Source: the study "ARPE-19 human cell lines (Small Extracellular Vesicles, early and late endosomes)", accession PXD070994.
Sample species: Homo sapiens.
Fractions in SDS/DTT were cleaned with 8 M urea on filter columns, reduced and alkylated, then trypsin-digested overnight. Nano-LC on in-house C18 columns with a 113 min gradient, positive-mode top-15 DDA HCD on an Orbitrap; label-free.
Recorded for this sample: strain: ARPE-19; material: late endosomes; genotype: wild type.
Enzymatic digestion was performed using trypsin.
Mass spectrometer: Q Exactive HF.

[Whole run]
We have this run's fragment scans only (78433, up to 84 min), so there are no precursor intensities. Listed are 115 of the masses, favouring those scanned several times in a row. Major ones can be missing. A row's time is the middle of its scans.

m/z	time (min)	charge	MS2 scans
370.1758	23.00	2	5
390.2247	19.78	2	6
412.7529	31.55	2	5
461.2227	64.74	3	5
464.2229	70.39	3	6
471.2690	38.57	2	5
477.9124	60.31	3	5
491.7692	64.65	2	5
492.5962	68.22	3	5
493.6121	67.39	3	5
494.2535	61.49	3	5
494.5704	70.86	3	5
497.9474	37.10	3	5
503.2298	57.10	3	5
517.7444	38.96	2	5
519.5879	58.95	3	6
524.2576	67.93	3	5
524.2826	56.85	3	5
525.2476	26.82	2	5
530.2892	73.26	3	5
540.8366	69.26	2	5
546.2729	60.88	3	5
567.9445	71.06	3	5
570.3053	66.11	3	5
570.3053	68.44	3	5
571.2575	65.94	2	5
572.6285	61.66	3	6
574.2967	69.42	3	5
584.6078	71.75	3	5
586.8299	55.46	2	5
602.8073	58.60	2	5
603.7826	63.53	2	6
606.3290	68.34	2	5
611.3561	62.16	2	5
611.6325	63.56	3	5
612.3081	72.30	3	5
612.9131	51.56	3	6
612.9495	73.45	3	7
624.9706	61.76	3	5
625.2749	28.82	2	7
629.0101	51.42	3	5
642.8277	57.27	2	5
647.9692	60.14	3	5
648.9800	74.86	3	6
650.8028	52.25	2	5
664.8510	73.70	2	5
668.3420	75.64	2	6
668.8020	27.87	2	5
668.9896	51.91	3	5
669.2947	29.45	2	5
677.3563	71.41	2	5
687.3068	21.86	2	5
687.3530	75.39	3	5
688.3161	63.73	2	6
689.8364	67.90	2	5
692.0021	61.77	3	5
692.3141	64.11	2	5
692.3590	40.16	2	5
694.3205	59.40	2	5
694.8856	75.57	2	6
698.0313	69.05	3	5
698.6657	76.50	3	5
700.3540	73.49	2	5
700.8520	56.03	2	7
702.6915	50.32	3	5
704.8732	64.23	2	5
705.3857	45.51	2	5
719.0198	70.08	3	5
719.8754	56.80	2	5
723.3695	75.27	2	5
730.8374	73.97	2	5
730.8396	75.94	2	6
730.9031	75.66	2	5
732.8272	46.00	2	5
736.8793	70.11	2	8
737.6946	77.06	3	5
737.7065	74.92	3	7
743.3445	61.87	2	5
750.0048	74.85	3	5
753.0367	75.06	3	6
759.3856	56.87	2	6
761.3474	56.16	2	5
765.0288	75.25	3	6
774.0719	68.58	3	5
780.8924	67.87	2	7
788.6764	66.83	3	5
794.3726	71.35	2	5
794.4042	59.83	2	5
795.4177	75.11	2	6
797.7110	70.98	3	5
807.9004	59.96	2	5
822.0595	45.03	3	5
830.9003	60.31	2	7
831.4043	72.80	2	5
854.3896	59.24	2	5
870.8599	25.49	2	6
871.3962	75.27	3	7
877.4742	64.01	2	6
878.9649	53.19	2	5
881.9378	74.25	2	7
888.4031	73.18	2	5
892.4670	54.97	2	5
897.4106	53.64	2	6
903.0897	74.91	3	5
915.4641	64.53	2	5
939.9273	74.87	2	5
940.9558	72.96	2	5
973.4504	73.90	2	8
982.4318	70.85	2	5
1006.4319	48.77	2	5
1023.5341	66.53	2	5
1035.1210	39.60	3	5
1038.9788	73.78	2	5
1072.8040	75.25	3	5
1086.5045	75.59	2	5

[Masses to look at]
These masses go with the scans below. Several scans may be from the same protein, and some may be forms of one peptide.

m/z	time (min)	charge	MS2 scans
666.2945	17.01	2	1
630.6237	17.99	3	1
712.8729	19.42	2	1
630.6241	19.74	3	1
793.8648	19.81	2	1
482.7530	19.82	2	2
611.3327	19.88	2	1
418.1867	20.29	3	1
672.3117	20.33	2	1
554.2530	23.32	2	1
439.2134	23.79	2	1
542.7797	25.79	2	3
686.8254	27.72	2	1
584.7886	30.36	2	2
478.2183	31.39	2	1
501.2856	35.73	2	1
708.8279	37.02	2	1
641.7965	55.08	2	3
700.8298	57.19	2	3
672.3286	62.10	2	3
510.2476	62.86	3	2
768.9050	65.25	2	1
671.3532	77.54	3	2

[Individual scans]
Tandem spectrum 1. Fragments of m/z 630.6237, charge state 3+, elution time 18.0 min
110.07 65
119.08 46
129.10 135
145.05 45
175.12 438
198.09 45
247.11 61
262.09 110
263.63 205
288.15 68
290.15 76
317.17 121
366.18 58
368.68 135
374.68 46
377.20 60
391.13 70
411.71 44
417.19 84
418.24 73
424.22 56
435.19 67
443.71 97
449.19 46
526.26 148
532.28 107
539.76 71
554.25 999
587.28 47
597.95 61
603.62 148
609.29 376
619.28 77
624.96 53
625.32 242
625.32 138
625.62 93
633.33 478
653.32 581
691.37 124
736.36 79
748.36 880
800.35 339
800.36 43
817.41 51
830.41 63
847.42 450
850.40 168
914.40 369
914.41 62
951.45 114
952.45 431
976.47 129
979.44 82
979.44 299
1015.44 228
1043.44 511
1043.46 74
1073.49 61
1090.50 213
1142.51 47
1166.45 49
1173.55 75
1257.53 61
Best candidate: MREHVM[Oxidation]NEVDTNKDR
P(correct): 99%
From: Nucleobindin-2 (NUCB2, P80303)
Peak labels: {"y1 +R": 175.12, "y2 +D": 290.15, "y3 +K": 418.24, "y4 +N": 532.28, "y5 +T": 633.33, "y5^2": 317.17, "y6 +D": 748.36, "y6^2": 374.68, "y7 +V": 847.42, "y7^2": 424.22, "y8 +E": 976.47, "y10^2 +M[Oxidation]N": 619.28, "b2 +MR": 288.15, "b3 +E": 417.19, "b4 +H": 554.25, "b5 +V": 653.32, "b6 +M[Oxidation]": 800.35, "b7 +N": 914.40, "b8 +E": 1043.44, "b9 +V": 1142.51, "b10 +D": 1257.53, "y9-NH3": 1073.49, "y10-CH4SO": 1173.55, "y10-CH4SO^2": 587.28, "b6-CH4SO": 736.36, "b7-CH4SO": 850.40, "b7-NH3^2": 449.19, "b8-CH4SO": 979.44, "a4": 526.26, "a5": 625.32, "a8": 1015.44, "precursor-CH4SO^3": 609.29, "precursor-NH3^3": 624.96, "int VM[Oxidation]": 247.11, "int M[Oxidation]N": 262.09, "int EHV": 366.18, "int M[Oxidation]NE": 391.13, "immonium H": 110.07}

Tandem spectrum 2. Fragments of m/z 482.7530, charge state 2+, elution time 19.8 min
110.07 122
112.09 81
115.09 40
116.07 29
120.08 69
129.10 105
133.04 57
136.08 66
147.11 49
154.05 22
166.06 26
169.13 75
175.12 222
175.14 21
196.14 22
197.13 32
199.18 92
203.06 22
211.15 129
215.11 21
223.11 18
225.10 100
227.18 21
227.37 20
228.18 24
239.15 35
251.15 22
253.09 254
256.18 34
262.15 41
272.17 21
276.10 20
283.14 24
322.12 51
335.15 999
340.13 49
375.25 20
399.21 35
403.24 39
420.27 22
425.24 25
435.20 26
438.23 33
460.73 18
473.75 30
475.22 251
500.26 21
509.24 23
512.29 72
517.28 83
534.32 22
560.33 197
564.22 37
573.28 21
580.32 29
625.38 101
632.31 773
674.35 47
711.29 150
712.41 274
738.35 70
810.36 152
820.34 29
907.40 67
Best candidate: DHSILHSR
P(correct): 99%
From: ADP-dependent glucokinase (ADPGK, Q9BRR6)
Peak labels: {"y1 +R": 175.12, "y2 +S": 262.15, "y3 +H": 399.21, "y4 +L": 512.29, "y5 +I": 625.38, "y6 +S": 712.41, "y7^2 +H": 425.24, "b2 +DH": 253.09, "b3 +S": 340.13, "b3-H2O": 322.12, "b4-H2O": 435.20, "a2": 225.10, "precursor-H2O^2": 473.75, "immonium H": 110.07, "immonium R-NH3": 112.09}

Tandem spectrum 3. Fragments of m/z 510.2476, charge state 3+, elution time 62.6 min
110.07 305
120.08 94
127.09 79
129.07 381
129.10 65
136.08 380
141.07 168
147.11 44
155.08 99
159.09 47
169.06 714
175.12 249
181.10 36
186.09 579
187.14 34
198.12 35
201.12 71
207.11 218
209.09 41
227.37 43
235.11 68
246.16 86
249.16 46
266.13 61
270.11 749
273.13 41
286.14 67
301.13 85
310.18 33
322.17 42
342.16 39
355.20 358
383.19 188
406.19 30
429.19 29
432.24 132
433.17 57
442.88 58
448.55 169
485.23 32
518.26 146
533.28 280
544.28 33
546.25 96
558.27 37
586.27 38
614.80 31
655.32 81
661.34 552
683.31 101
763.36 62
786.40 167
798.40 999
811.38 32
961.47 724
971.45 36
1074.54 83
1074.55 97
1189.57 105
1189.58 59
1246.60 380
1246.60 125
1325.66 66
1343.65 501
Best candidate: GQPGDIYHQTWAR
P(correct): 99%
From: Lysosomal acid glucosylceramidase (GBA1, P04062)
Peak labels: {"y1 +R": 175.12, "y2 +A": 246.16, "y3 +W": 432.24, "y4 +T": 533.28, "y5 +Q": 661.34, "y6 +H": 798.40, "y7 +Y": 961.47, "y8 +I": 1074.55, "y9 +D": 1189.57, "y10 +G": 1246.60, "y11 +P": 1343.65, "y11^3": 448.55, "b2 +GQ": 186.09, "y5-H2O^2": 322.17, "y10-H2O^2": 614.80, "b2-NH3": 169.06, "int PG-CO": 127.09, "int PG": 155.08, "int HQ": 266.13, "int PGD": 270.11, "int YH-CO": 273.13, "int GDI": 286.14, "int YH": 301.13, "int PGDI": 383.19, "int YHQ": 429.19, "int PGDIY": 546.25, "int PGDIYH": 683.31, "immonium H": 110.07, "immonium Y": 136.08, "immonium W": 159.09}

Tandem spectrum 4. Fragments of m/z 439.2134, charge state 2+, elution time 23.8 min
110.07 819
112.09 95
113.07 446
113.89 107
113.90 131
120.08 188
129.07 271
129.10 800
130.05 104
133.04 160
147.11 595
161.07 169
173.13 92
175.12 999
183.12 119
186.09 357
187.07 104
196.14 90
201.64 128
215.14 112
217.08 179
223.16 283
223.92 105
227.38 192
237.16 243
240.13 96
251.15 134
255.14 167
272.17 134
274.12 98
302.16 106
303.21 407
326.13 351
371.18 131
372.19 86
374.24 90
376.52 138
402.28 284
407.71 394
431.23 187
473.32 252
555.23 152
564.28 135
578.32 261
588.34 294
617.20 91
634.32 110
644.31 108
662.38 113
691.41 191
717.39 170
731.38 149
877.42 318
Best candidate: unassigned

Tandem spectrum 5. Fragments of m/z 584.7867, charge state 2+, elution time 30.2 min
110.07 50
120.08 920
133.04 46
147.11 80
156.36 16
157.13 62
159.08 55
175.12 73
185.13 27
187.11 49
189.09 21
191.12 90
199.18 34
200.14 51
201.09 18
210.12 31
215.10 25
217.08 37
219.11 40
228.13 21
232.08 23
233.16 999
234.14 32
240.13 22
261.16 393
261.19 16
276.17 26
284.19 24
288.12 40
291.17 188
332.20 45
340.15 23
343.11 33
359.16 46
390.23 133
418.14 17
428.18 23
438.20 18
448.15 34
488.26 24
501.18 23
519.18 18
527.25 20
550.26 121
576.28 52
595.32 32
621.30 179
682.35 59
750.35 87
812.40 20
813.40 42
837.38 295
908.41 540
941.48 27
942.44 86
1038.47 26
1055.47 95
Best candidate: LFASEAC[Carbamidomethyl]VGSK
P(correct): 99%
From: Lysosomal acid glucosylceramidase (GBA1, P04062)
Peak labels: {"y1 +K": 147.11, "y2 +S": 234.14, "y3 +G": 291.17, "y4 +V": 390.23, "y5 +C[Carbamidomethyl]": 550.26, "y6 +A": 621.30, "y7 +E": 750.35, "y8 +S": 837.38, "y9 +A": 908.41, "y10 +F": 1055.47, "b2 +LF": 261.16, "b3 +A": 332.20, "y10-NH3": 1038.47, "a2": 233.16, "int AS": 159.08, "int SE-CO": 189.09, "int FA-CO": 191.12, "int EA": 201.09, "int SE": 217.08, "int FA": 219.11, "int AC[Carbamidomethyl]": 232.08, "int ASE": 288.12, "int ASEA": 359.16, "int SEAC[Carbamidomethyl]": 448.15, "immonium F": 120.08, "immonium C(cam)": 133.04}

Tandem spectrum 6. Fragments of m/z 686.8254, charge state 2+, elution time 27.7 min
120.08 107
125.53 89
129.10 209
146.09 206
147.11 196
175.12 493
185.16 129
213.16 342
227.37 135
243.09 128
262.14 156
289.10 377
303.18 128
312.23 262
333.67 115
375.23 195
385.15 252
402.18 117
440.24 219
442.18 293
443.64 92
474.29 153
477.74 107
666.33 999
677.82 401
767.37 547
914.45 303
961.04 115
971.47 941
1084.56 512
Best candidate: QC[Carbamidomethyl]LGFTPEHQR
P(correct): 99%
From: Lysosomal acid glucosylceramidase (GBA1, P04062)
Peak labels: {"y1 +R": 175.12, "y2 +Q": 303.18, "y3 +H": 440.24, "y5 +PE": 666.33, "y5^2": 333.67, "y6 +T": 767.37, "y7 +F": 914.45, "y8 +G": 971.47, "y9 +L": 1084.56, "b2 +QC[Carbamidomethyl]": 289.10, "b3 +L": 402.18, "b3-NH3": 385.15, "b4-NH3": 442.18, "precursor-H2O^2": 677.82, "immonium F": 120.08}

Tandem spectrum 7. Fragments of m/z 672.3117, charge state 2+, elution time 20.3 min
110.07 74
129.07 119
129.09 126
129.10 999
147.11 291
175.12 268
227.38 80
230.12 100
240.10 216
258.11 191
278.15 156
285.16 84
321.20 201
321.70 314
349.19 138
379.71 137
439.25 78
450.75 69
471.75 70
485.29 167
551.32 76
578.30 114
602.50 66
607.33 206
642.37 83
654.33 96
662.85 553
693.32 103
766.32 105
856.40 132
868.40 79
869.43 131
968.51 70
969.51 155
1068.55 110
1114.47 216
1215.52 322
Best candidate: KTEEYDTQAMK
P(correct): 99%
From: Lipid scramblase CLPTM1L (CLPTM1L, Q96KA5)
Peak labels: {"y1 +K": 147.11, "y2 +M": 278.15, "y3 +A": 349.19, "y5 +TQ": 578.30, "y6 +D": 693.32, "y9 +EEY": 1114.47, "y10 +T": 1215.52, "b6": 766.32, "y1-H2O": 129.10}

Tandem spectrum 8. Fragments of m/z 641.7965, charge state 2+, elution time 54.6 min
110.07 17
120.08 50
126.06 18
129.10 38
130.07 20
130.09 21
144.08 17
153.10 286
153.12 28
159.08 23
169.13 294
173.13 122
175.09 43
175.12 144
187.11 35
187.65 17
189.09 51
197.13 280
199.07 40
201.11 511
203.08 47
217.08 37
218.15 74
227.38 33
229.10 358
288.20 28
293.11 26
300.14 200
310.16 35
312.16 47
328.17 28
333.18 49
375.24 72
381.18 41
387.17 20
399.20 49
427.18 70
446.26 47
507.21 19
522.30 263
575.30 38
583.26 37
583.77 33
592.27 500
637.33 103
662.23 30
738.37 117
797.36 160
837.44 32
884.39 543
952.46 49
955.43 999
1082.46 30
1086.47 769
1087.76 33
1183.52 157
Best candidate: VPMASC[Carbamidomethyl]DFSIR
P(correct): 99%
From: Lysosomal acid glucosylceramidase (GBA1, P04062)
Peak labels: {"y1 +R": 175.12, "y2 +I": 288.20, "y3 +S": 375.24, "y4 +F": 522.30, "y5 +D": 637.33, "y6 +C[Carbamidomethyl]": 797.36, "y7 +S": 884.39, "y8 +A": 955.43, "y9 +M": 1086.47, "y10 +P": 1183.52, "y10^2": 592.27, "b2 +VP": 197.13, "b3 +M": 328.17, "y10-H2O^2": 583.26, "b3-H2O": 310.16, "a2": 169.13, "int AS": 159.08, "int MA-CO": 175.09, "int PM-CO": 201.11, "int MA": 203.08, "int PM": 229.10, "int PMA": 300.14, "int PMASC[Carbamidomethyl]D": 662.23, "immonium F": 120.08}

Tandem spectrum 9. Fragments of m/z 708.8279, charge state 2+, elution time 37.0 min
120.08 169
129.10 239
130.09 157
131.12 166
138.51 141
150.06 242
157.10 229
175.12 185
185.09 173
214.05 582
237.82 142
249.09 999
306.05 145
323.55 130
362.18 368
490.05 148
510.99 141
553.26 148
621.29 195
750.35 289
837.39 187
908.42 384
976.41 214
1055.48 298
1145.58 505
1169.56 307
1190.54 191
Against scan 5, this peptide measures about 248.08 Da heavier. Recurring here: scan 5's y6, y7, y8, y9 and y10.
Best candidate: TM[Oxidation]LFASEAC[Carbamidomethyl]VGSK
P(correct): 99%
From: Lysosomal acid glucosylceramidase (GBA1, P04062)
Peak labels: {"y6": 621.29, "y7 +E": 750.35, "y8 +S": 837.39, "y9 +A": 908.42, "y10 +F": 1055.48, "b2 +TM[Oxidation]": 249.09, "b3 +L": 362.18, "y1-H2O": 129.10, "y1-NH3": 130.09, "b2-CH4SO": 185.09, "int VG": 157.10, "immonium F": 120.08}

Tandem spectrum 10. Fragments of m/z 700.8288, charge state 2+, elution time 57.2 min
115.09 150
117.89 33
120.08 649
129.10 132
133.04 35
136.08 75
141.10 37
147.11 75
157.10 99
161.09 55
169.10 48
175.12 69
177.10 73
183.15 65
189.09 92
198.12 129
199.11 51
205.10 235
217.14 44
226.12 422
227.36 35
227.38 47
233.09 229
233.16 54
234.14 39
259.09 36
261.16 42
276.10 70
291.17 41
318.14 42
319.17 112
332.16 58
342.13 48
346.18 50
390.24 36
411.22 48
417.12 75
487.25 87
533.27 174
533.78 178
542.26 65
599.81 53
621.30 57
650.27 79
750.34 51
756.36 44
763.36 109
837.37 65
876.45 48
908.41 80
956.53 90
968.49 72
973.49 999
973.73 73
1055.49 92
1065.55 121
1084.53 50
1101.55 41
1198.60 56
Compared with scan 9, this peptide measures about 16.00 Da lighter. Recurring here: that scan's y6, y7, y8, y9 and y10. Shifted by that mass: that scan's b2 to 233.09, b3 to 346.18.
Best candidate: TMLFASEAC[Carbamidomethyl]VGSK
P(correct): 99%
From: Lysosomal acid glucosylceramidase (GBA1, P04062)
Peak labels: {"y1 +K": 147.11, "y2 +S": 234.14, "y3 +G": 291.17, "y4 +V": 390.24, "y6 +AC[Carbamidomethyl]": 621.30, "y7 +E": 750.34, "y8 +S": 837.37, "y9 +A": 908.41, "y10 +F": 1055.49, "b2 +TM": 233.09, "b3 +L": 346.18, "y1-H2O": 129.10, "a2": 205.10, "immonium F": 120.08, "immonium C(cam)": 133.04}

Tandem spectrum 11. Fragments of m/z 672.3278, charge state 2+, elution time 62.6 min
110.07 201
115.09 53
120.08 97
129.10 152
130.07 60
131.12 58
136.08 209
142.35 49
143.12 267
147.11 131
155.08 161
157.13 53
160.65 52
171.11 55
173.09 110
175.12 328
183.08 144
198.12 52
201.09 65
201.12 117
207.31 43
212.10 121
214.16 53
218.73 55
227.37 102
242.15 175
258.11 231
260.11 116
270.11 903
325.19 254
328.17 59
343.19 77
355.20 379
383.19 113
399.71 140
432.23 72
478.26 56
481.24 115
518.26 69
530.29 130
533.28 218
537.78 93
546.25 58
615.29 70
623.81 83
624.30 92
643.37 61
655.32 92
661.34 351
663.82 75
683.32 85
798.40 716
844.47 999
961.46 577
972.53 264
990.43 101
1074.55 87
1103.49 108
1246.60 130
Compared with scan 3, the neutral mass is about 185.08 Da lighter. Recurring here: scan 3's y1, y3, y4, y5, y6, y7, y8 and y10.
Best candidate: PGDIYHQTWAR
P(correct): 99%
From: Lysosomal acid glucosylceramidase (GBA1, P04062)
Peak labels: {"y1 +R": 175.12, "y3 +WA": 432.23, "y4 +T": 533.28, "y5 +Q": 661.34, "y6 +H": 798.40, "y6^2": 399.71, "y7 +Y": 961.46, "y7^2": 481.24, "y8 +I": 1074.55, "y8^2": 537.78, "y10 +GD": 1246.60, "y10^2": 623.81, "b2 +PG": 155.08, "b3 +D": 270.11, "b4 +I": 383.19, "b5 +Y": 546.25, "b6 +H": 683.32, "y10-NH3^2": 615.29, "a4": 355.20, "a5": 518.26, "a6": 655.32, "precursor-NH3^2": 663.82, "immonium H": 110.07, "immonium Y": 136.08, "y10^2 isotope": 624.30}

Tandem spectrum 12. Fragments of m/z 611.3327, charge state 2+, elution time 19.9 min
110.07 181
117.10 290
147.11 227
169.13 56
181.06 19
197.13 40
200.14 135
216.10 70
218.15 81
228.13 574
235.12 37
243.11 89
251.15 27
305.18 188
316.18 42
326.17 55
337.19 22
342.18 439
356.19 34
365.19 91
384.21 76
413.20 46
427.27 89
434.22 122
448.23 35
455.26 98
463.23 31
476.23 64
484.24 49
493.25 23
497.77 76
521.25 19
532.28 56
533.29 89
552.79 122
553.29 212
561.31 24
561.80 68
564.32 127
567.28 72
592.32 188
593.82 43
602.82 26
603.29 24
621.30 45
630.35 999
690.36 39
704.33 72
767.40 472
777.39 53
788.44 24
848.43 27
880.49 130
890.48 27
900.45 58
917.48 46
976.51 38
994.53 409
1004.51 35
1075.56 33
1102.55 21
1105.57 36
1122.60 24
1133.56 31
Best candidate: VQNIHPVESAK
P(correct): 99%
From: Nucleobindin-2 (NUCB2, P80303)
Peak labels: {"y1 +K": 147.11, "y2 +A": 218.15, "y3 +S": 305.18, "y4 +E": 434.22, "y5 +V": 533.29, "y6 +P": 630.35, "y7 +H": 767.40, "y7^2": 384.21, "y8 +I": 880.49, "y9 +N": 994.53, "y9^2": 497.77, "y10 +Q": 1122.60, "y10^2": 561.80, "b2 +VQ": 228.13, "b3 +N": 342.18, "b4 +I": 455.26, "b5 +H": 592.32, "b7 +PV": 788.44, "b8 +E": 917.48, "b9 +S": 1004.51, "b10 +A": 1075.56, "y10-NH3": 1105.57, "y10-H2O^2": 552.79, "y10-NH3^2": 553.29, "b8-NH3": 900.45, "a2": 200.14, "a4": 427.27, "a5": 564.32, "precursor-NH3^2": 602.82, "int PV-CO": 169.13, "int PV": 197.13, "int HP": 235.12, "int QN": 243.11, "int IH": 251.15, "int PVE": 326.17, "int QNI": 356.19, "int NIH": 365.19, "int PVES": 413.20, "int HPVE": 463.23, "int PVESA": 484.24, "int QNIH": 493.25, "immonium H": 110.07}

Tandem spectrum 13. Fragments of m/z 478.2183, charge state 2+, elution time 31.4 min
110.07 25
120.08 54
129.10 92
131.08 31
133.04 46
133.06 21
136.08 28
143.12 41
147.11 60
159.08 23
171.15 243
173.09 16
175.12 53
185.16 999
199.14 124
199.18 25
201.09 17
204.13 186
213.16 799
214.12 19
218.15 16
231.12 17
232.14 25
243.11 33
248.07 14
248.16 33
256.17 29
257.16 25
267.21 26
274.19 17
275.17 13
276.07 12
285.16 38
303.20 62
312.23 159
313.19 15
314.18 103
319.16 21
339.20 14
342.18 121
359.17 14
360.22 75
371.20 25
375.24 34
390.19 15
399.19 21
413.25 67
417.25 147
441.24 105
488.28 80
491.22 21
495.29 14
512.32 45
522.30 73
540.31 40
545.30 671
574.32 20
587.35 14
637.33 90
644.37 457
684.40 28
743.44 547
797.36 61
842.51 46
Against scan 8, this peptide measures about 327.16 Da lighter. Shared peaks include scan 8's y1, y3, y4, y5 and y6.
Best candidate: ASC[Carbamidomethyl]DFSIR
P(correct): 90%
From: Lysosomal acid glucosylceramidase (GBA1, P04062)
Peak labels: {"y1 +R": 175.12, "y3 +SI": 375.24, "y4 +F": 522.30, "y5 +D": 637.33, "y6 +C[Carbamidomethyl]": 797.36, "y6^2": 399.19, "b2 +AS": 159.08, "a2": 131.08, "immonium F": 120.08, "immonium C(cam)": 133.04}
Likely interfering peptide: LVVVGAGGVGK/2 at m/z 478.30, with y1 147.11, y2 204.13, b2 213.16, y3 303.20, b3 312.23, y4 360.22, y5 417.25, y6 488.28, y7 545.30, y8 644.37, y9 743.44, y10 842.51

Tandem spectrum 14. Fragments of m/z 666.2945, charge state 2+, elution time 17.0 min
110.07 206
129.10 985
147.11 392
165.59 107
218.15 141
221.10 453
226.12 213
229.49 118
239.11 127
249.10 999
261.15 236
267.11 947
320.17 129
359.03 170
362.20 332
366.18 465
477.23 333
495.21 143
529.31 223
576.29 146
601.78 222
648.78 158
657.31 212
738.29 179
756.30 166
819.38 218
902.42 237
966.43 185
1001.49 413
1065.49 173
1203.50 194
Best candidate: EHVM[Oxidation]NEVDTNK
P(correct): 90%
From: Nucleobindin-2 (NUCB2, P80303)
Peak labels: {"y1 +K": 147.11, "y2 +N": 261.15, "y3 +T": 362.20, "y4 +D": 477.23, "y5 +V": 576.29, "y7 +NE": 819.38, "y8 +M[Oxidation]": 966.43, "y9 +V": 1065.49, "y10^2 +H": 601.78, "b2 +EH": 267.11, "b3 +V": 366.18, "b6 +M[Oxidation]NE": 756.30, "y1-H2O": 129.10, "y8-CH4SO": 902.42, "y9-CH4SO": 1001.49, "b2-H2O": 249.10, "b4-H2O": 495.21, "b6-H2O": 738.29, "a2": 239.11, "immonium H": 110.07}

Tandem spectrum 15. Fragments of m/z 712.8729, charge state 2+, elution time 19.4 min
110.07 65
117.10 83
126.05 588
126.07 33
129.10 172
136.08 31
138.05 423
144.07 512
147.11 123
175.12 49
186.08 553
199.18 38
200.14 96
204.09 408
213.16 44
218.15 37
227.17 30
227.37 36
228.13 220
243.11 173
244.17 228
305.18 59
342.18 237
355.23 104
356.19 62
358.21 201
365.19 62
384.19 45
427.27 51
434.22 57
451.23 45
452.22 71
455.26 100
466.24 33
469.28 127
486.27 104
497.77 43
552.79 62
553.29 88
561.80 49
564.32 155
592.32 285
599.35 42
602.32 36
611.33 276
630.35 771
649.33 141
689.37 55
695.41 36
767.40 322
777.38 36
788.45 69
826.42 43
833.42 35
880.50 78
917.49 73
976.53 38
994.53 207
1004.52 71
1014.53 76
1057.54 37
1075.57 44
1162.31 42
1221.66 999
Best candidate: VQNIHPVES[Glycan:O-HexNAc1]AK
P(correct): 90%
From: Nucleobindin-2 (NUCB2, P80303)
Peak labels: {"y1 +K": 147.11, "y2 +A": 218.15, "y3 +S": 305.18, "y4 +E": 434.22, "y6 +PV": 630.35, "y7 +H": 767.40, "y8 +I": 880.50, "y9 +N": 994.53, "y9^2": 497.77, "y10^2 +Q": 561.80, "b2 +VQ": 228.13, "b3 +N": 342.18, "b4 +I": 455.26, "b5 +H": 592.32, "b6 +P": 689.37, "b7 +V": 788.45, "b8 +E": 917.49, "b9 +S": 1004.52, "b10 +A": 1075.57, "y1-H2O": 129.10, "y9-H2O": 976.53, "y10-H2O^2": 552.79, "y10-NH3^2": 553.29, "b10-H2O": 1057.54, "a2": 200.14, "a4": 427.27, "a5": 564.32, "HexNAc fragment oxonium": 138.05, "HexNAc fragment oxonium": 144.07, "HexNAc-H2O oxonium": 186.08, "HexNAc oxonium": 204.09, "Y0^2": 611.33, "Y0": 1221.66, "int QN": 243.11, "int QNI": 356.19, "int NIH": 365.19, "immonium H": 110.07}

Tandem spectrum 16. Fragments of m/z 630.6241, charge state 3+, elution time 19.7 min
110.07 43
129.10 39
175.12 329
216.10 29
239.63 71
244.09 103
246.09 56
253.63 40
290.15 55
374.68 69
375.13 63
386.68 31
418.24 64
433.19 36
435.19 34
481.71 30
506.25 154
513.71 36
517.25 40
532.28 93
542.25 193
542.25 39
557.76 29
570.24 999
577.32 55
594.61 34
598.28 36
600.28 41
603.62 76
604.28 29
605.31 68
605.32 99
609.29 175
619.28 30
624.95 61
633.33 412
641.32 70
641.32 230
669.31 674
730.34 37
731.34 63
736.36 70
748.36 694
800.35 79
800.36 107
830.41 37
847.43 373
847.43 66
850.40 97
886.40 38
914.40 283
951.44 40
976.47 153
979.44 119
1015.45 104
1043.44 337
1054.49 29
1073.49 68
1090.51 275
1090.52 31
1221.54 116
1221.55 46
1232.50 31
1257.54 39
Same precursor as scan 1, but 2 min later. A modification may sit on another residue here, which would move the fragments between the two sites. Shared peaks include that scan's y2, y3, y4, y5, y6, y6^2, y7 and y8.
Best candidate: M[Oxidation]REHVMNEVDTNKDR
P(correct): 99%
From: Nucleobindin-2 (NUCB2, P80303)
Peak labels: {"y1 +R": 175.12, "y2 +D": 290.15, "y3 +K": 418.24, "y4 +N": 532.28, "y5 +T": 633.33, "y6 +D": 748.36, "y6^2": 374.68, "y7 +V": 847.43, "y8 +E": 976.47, "y9 +N": 1090.51, "y10 +M": 1221.55, "b3 +M[Oxidation]RE": 433.19, "b4 +H": 570.24, "b5 +V": 669.31, "b6 +M": 800.36, "b7 +N": 914.40, "b8 +E": 1043.44, "b10 +VD": 1257.54, "y9-NH3": 1073.49, "b4-CH4SO": 506.25, "b5-CH4SO": 605.31, "b6-CH4SO": 736.36, "b7-CH4SO": 850.40, "b8-CH4SO": 979.44, "b8-NH3^2": 513.71, "a4": 542.25, "a5": 641.32, "a7": 886.40, "a8": 1015.45, "precursor-CH4SO^3": 609.29, "precursor-NH3^3": 624.95, "int TN": 216.10, "int NE": 244.09, "int MN": 246.09, "int MNE": 375.13, "immonium H": 110.07}

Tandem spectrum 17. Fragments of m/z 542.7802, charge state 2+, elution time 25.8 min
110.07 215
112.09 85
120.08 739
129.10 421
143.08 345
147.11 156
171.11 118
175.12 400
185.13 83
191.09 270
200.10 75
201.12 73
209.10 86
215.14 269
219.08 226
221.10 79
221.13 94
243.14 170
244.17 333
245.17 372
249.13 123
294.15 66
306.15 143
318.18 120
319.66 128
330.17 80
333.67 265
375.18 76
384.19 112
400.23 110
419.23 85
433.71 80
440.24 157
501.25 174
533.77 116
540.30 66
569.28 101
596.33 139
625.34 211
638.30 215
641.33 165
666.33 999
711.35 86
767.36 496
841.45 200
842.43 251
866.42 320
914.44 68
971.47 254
Against scan 6, this peptide measures about 288.09 Da lighter. The peaks in common include scan 6's y1, y3, y5, y5^2, y7 and y8.
Best candidate: LGFTPEHQR
P(correct): 99%
From: Lysosomal acid glucosylceramidase (GBA1, P04062)
Peak labels: {"y1 +R": 175.12, "y3 +HQ": 440.24, "y4 +E": 569.28, "y5 +P": 666.33, "y5^2": 333.67, "y6^2 +T": 384.19, "y7 +F": 914.44, "y8 +G": 971.47, "b2 +LG": 171.11, "b3 +F": 318.18, "b4 +T": 419.23, "y6-H2O^2": 375.18, "precursor-H2O^2": 533.77, "int GFT": 306.15, "immonium H": 110.07, "immonium R-NH3": 112.09, "immonium F": 120.08}

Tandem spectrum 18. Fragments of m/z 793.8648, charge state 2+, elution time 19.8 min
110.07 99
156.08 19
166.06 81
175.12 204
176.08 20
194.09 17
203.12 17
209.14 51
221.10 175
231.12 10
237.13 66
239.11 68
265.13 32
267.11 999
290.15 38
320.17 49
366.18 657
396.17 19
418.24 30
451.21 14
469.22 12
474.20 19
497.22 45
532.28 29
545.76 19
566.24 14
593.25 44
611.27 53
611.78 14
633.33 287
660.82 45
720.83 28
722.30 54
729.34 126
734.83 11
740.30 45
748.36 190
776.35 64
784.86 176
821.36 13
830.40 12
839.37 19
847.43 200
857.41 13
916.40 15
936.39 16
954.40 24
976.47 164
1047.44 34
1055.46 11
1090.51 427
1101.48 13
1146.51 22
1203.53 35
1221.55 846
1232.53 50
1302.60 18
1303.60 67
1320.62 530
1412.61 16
Relative to scan 14, the neutral mass is about 255.14 Da heavier. The peaks in common include scan 14's b2 and b3. Moved by the same mass, divided by the ion's charge: scan 14's y8 to 1221.55 (y10 here), y9 to 1320.62 (y11 here), y10^2 to 729.34 (y12^2 here).
Best candidate: EHVMNEVDTNKDR
P(correct): 99%
From: Nucleobindin-2 (NUCB2, P80303)
Peak labels: {"y1 +R": 175.12, "y2 +D": 290.15, "y3 +K": 418.24, "y4 +N": 532.28, "y5 +T": 633.33, "y6 +D": 748.36, "y7 +V": 847.43, "y8 +E": 976.47, "y9 +N": 1090.51, "y9^2": 545.76, "y10 +M": 1221.55, "y11 +V": 1320.62, "y11^2": 660.82, "y12^2 +H": 729.34, "b2 +EH": 267.11, "b3 +V": 366.18, "b4 +M": 497.22, "b6 +NE": 740.30, "b7 +V": 839.37, "b8 +D": 954.40, "b12": 1412.61, "y7-NH3": 830.40, "y10-H2O": 1203.53, "y11-H2O": 1302.60, "y11-NH3": 1303.60, "y12-NH3^2": 720.83, "b5-H2O": 593.25, "b6-H2O": 722.30, "b7-H2O": 821.36, "b8-H2O": 936.39, "a2": 239.11, "a4": 469.22, "precursor-H2O^2": 784.86, "int VM-CO": 203.12, "int HV-CO": 209.14, "int VM": 231.12, "int HV": 237.13, "int VMNE": 474.20, "immonium H": 110.07}

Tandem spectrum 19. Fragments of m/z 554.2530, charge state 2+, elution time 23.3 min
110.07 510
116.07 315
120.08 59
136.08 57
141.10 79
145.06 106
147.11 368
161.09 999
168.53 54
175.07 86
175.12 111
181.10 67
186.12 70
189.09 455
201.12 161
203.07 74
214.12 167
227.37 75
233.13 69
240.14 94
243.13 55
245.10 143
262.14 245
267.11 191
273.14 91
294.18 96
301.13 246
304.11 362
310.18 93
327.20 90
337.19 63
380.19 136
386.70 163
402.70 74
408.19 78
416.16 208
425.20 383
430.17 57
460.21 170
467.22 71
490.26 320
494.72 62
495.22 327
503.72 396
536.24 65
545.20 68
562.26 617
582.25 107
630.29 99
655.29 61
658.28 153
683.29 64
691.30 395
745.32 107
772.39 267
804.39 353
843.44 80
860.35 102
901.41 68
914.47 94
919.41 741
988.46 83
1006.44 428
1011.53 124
Best candidate: TSDLEHYDK
P(correct): 99%
From: Nucleobindin-2 (NUCB2, P80303)
Peak labels: {"y1 +K": 147.11, "y2 +D": 262.14, "y3 +Y": 425.20, "y4 +H": 562.26, "y5 +E": 691.30, "y6 +L": 804.39, "y6^2": 402.70, "y7 +D": 919.41, "y7^2": 460.21, "y8 +S": 1006.44, "y8^2": 503.72, "b2 +TS": 189.09, "b3 +D": 304.11, "b6 +LEH": 683.29, "y7-H2O": 901.41, "y8-H2O^2": 494.72, "a2": 161.09, "int SD-CO": 175.07, "int SD": 203.07, "int LE": 243.13, "int EH": 267.11, "int HY-CO": 273.14, "int HY": 301.13, "int LEH": 380.19, "int HYD": 416.16, "int EHY": 430.17, "int DLEH": 495.22, "int EHYD": 545.20, "immonium H": 110.07, "immonium Y": 136.08}

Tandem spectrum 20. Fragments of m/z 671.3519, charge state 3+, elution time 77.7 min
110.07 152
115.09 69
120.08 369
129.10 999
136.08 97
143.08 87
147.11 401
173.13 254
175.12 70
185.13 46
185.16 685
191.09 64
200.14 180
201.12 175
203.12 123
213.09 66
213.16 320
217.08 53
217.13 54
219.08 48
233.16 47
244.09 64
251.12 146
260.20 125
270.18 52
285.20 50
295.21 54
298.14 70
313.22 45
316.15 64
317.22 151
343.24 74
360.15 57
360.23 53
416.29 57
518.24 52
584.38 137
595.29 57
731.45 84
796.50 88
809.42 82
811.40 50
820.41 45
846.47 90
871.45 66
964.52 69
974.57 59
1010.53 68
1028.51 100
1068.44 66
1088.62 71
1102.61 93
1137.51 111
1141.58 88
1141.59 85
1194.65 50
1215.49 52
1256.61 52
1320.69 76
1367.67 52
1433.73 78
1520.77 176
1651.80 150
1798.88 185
Best candidate: AKLDSLQDIGM[Oxidation]DHQALLK
P(correct): 90%
From: Nucleobindin-2 (NUCB2, P80303)
Peak labels: {"y1 +K": 147.11, "y2 +L": 260.20, "y9": 1028.51, "y10 +I": 1141.59, "y11 +D": 1256.61, "b2 +AK": 200.14, "b3 +L": 313.22, "b8": 871.45, "y1-H2O": 129.10, "y9-CH4SO": 964.52, "y9-H2O": 1010.53, "y12-CH4SO": 1320.69, "y12-NH3": 1367.67, "b3-H2O": 295.21, "immonium H": 110.07}
Likely interfering peptide: VLFMSSEENKDFPAVGLK/3 at m/z 671.01, with b2 213.16, y3 317.22, b3 360.23, y4 416.29, y6 584.38, y7 731.45, y8 846.47, y9 974.57, y13 1433.73, y15 1651.80

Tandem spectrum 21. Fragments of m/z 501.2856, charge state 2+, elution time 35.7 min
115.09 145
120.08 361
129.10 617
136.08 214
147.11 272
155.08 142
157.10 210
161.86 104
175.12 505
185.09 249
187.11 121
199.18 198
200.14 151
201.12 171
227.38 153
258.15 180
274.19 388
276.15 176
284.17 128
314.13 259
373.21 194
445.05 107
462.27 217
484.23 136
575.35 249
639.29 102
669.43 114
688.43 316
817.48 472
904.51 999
Best candidate: PSELLTSVR
P(correct): 99%
From: Nck-associated protein 1 (NCKAP1, Q9Y2A7)
Peak labels: {"y1 +R": 175.12, "y2 +V": 274.19, "y4 +TS": 462.27, "y5 +L": 575.35, "y6 +L": 688.43, "y7 +E": 817.48, "y8 +S": 904.51, "b2 +PS": 185.09, "b3 +E": 314.13, "a2": 157.10, "int SV": 187.11}

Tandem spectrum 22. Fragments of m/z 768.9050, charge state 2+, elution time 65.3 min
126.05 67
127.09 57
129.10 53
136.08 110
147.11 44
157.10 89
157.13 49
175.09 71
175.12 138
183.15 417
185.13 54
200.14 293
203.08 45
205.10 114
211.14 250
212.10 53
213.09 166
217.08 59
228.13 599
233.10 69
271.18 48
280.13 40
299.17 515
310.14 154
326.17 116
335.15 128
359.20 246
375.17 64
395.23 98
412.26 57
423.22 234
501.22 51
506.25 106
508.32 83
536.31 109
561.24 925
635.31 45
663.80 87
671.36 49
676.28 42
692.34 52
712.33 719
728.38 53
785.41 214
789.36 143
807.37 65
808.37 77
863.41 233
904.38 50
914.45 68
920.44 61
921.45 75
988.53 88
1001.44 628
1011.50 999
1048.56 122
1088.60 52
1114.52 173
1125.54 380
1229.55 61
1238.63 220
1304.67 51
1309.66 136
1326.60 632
Best candidate: NLALNPEGGPNWVR
P(correct): 90%
From: Lysosomal acid glucosylceramidase (GBA1, P04062)
Peak labels: {"y1 +R": 175.12, "y5": 671.36, "y6 +G": 728.38, "y7 +G": 785.41, "y8 +E": 914.45, "y9 +P": 1011.50, "y9^2": 506.25, "y10 +N": 1125.54, "y11 +L": 1238.63, "y12 +A": 1309.66, "b2 +NL": 228.13, "b3 +A": 299.17, "b4 +L": 412.26, "b4-NH3": 395.23, "a2": 200.14, "a3": 271.18, "int GGP": 212.10}

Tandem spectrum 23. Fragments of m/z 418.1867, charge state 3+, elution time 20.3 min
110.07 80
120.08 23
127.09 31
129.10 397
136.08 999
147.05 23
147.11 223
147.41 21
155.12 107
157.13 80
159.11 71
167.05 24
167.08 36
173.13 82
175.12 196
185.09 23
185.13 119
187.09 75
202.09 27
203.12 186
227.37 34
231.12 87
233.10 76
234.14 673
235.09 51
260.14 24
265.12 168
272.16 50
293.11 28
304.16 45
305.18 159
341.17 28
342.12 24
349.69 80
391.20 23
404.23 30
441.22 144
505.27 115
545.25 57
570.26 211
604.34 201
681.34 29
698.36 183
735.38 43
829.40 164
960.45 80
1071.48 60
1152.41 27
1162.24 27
Best candidate: YEMMKEHER
P(correct): 99%
From: Nucleobindin-2 (NUCB2, P80303)
Peak labels: {"y1 +R": 175.12, "y2 +E": 304.16, "y3 +H": 441.22, "y4 +E": 570.26, "y5 +K": 698.36, "y5^2": 349.69, "y6 +M": 829.40, "y7 +M": 960.45, "y8^2 +E": 545.25, "b2 +YE": 293.11, "y5-NH3": 681.34, "y5-NH3^2": 341.17, "y8-H2O": 1071.48, "a2": 265.12, "int MK": 260.14, "immonium H": 110.07, "immonium Y": 136.08}

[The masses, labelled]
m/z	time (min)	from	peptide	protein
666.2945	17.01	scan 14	EHVM[Oxidation]NEVDTNK	NUCB2
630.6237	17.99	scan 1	MREHVM[Oxidation]NEVDTNKDR	NUCB2
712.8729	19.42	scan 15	VQNIHPVES[Glycan:O-HexNAc1]AK	NUCB2
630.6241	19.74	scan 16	M[Oxidation]REHVMNEVDTNKDR	NUCB2
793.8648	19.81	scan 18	EHVMNEVDTNKDR	NUCB2
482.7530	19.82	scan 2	DHSILHSR	ADPGK
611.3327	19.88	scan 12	VQNIHPVESAK	NUCB2
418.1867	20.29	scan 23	YEMMKEHER	NUCB2
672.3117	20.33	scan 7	KTEEYDTQAMK	CLPTM1L
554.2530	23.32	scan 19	TSDLEHYDK	NUCB2
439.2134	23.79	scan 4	no label	-
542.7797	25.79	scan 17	LGFTPEHQR	GBA1
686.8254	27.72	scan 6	QC[Carbamidomethyl]LGFTPEHQR	GBA1
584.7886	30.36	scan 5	LFASEAC[Carbamidomethyl]VGSK	GBA1
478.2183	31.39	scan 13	ASC[Carbamidomethyl]DFSIR	GBA1
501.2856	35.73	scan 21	PSELLTSVR	NCKAP1
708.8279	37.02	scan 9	TM[Oxidation]LFASEAC[Carbamidomethyl]VGSK	GBA1
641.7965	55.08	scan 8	VPMASC[Carbamidomethyl]DFSIR	GBA1
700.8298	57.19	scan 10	TMLFASEAC[Carbamidomethyl]VGSK	GBA1
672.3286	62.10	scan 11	PGDIYHQTWAR	GBA1
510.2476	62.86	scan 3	GQPGDIYHQTWAR	GBA1
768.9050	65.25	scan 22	NLALNPEGGPNWVR	GBA1
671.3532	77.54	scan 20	AKLDSLQDIGM[Oxidation]DHQALLK	NUCB2

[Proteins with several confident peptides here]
- Scans 1, 12, 14, 15, 16, 18, 19, 20 and 23: 7 peptides of Nucleobindin-2 (NUCB2, P80303). These scans cover residues 34-44, 120-137, 163-171, 180-188 and 297-311 of its 420 residues.
- Scans 3, 5, 6, 8, 9, 10, 11, 13, 17 and 22: 9 peptides of Lysosomal acid glucosylceramidase (GBA1, P04062). These scans cover residues 160-170, 238-250, 286-296, 373-385 and 421-434 of its 536 residues.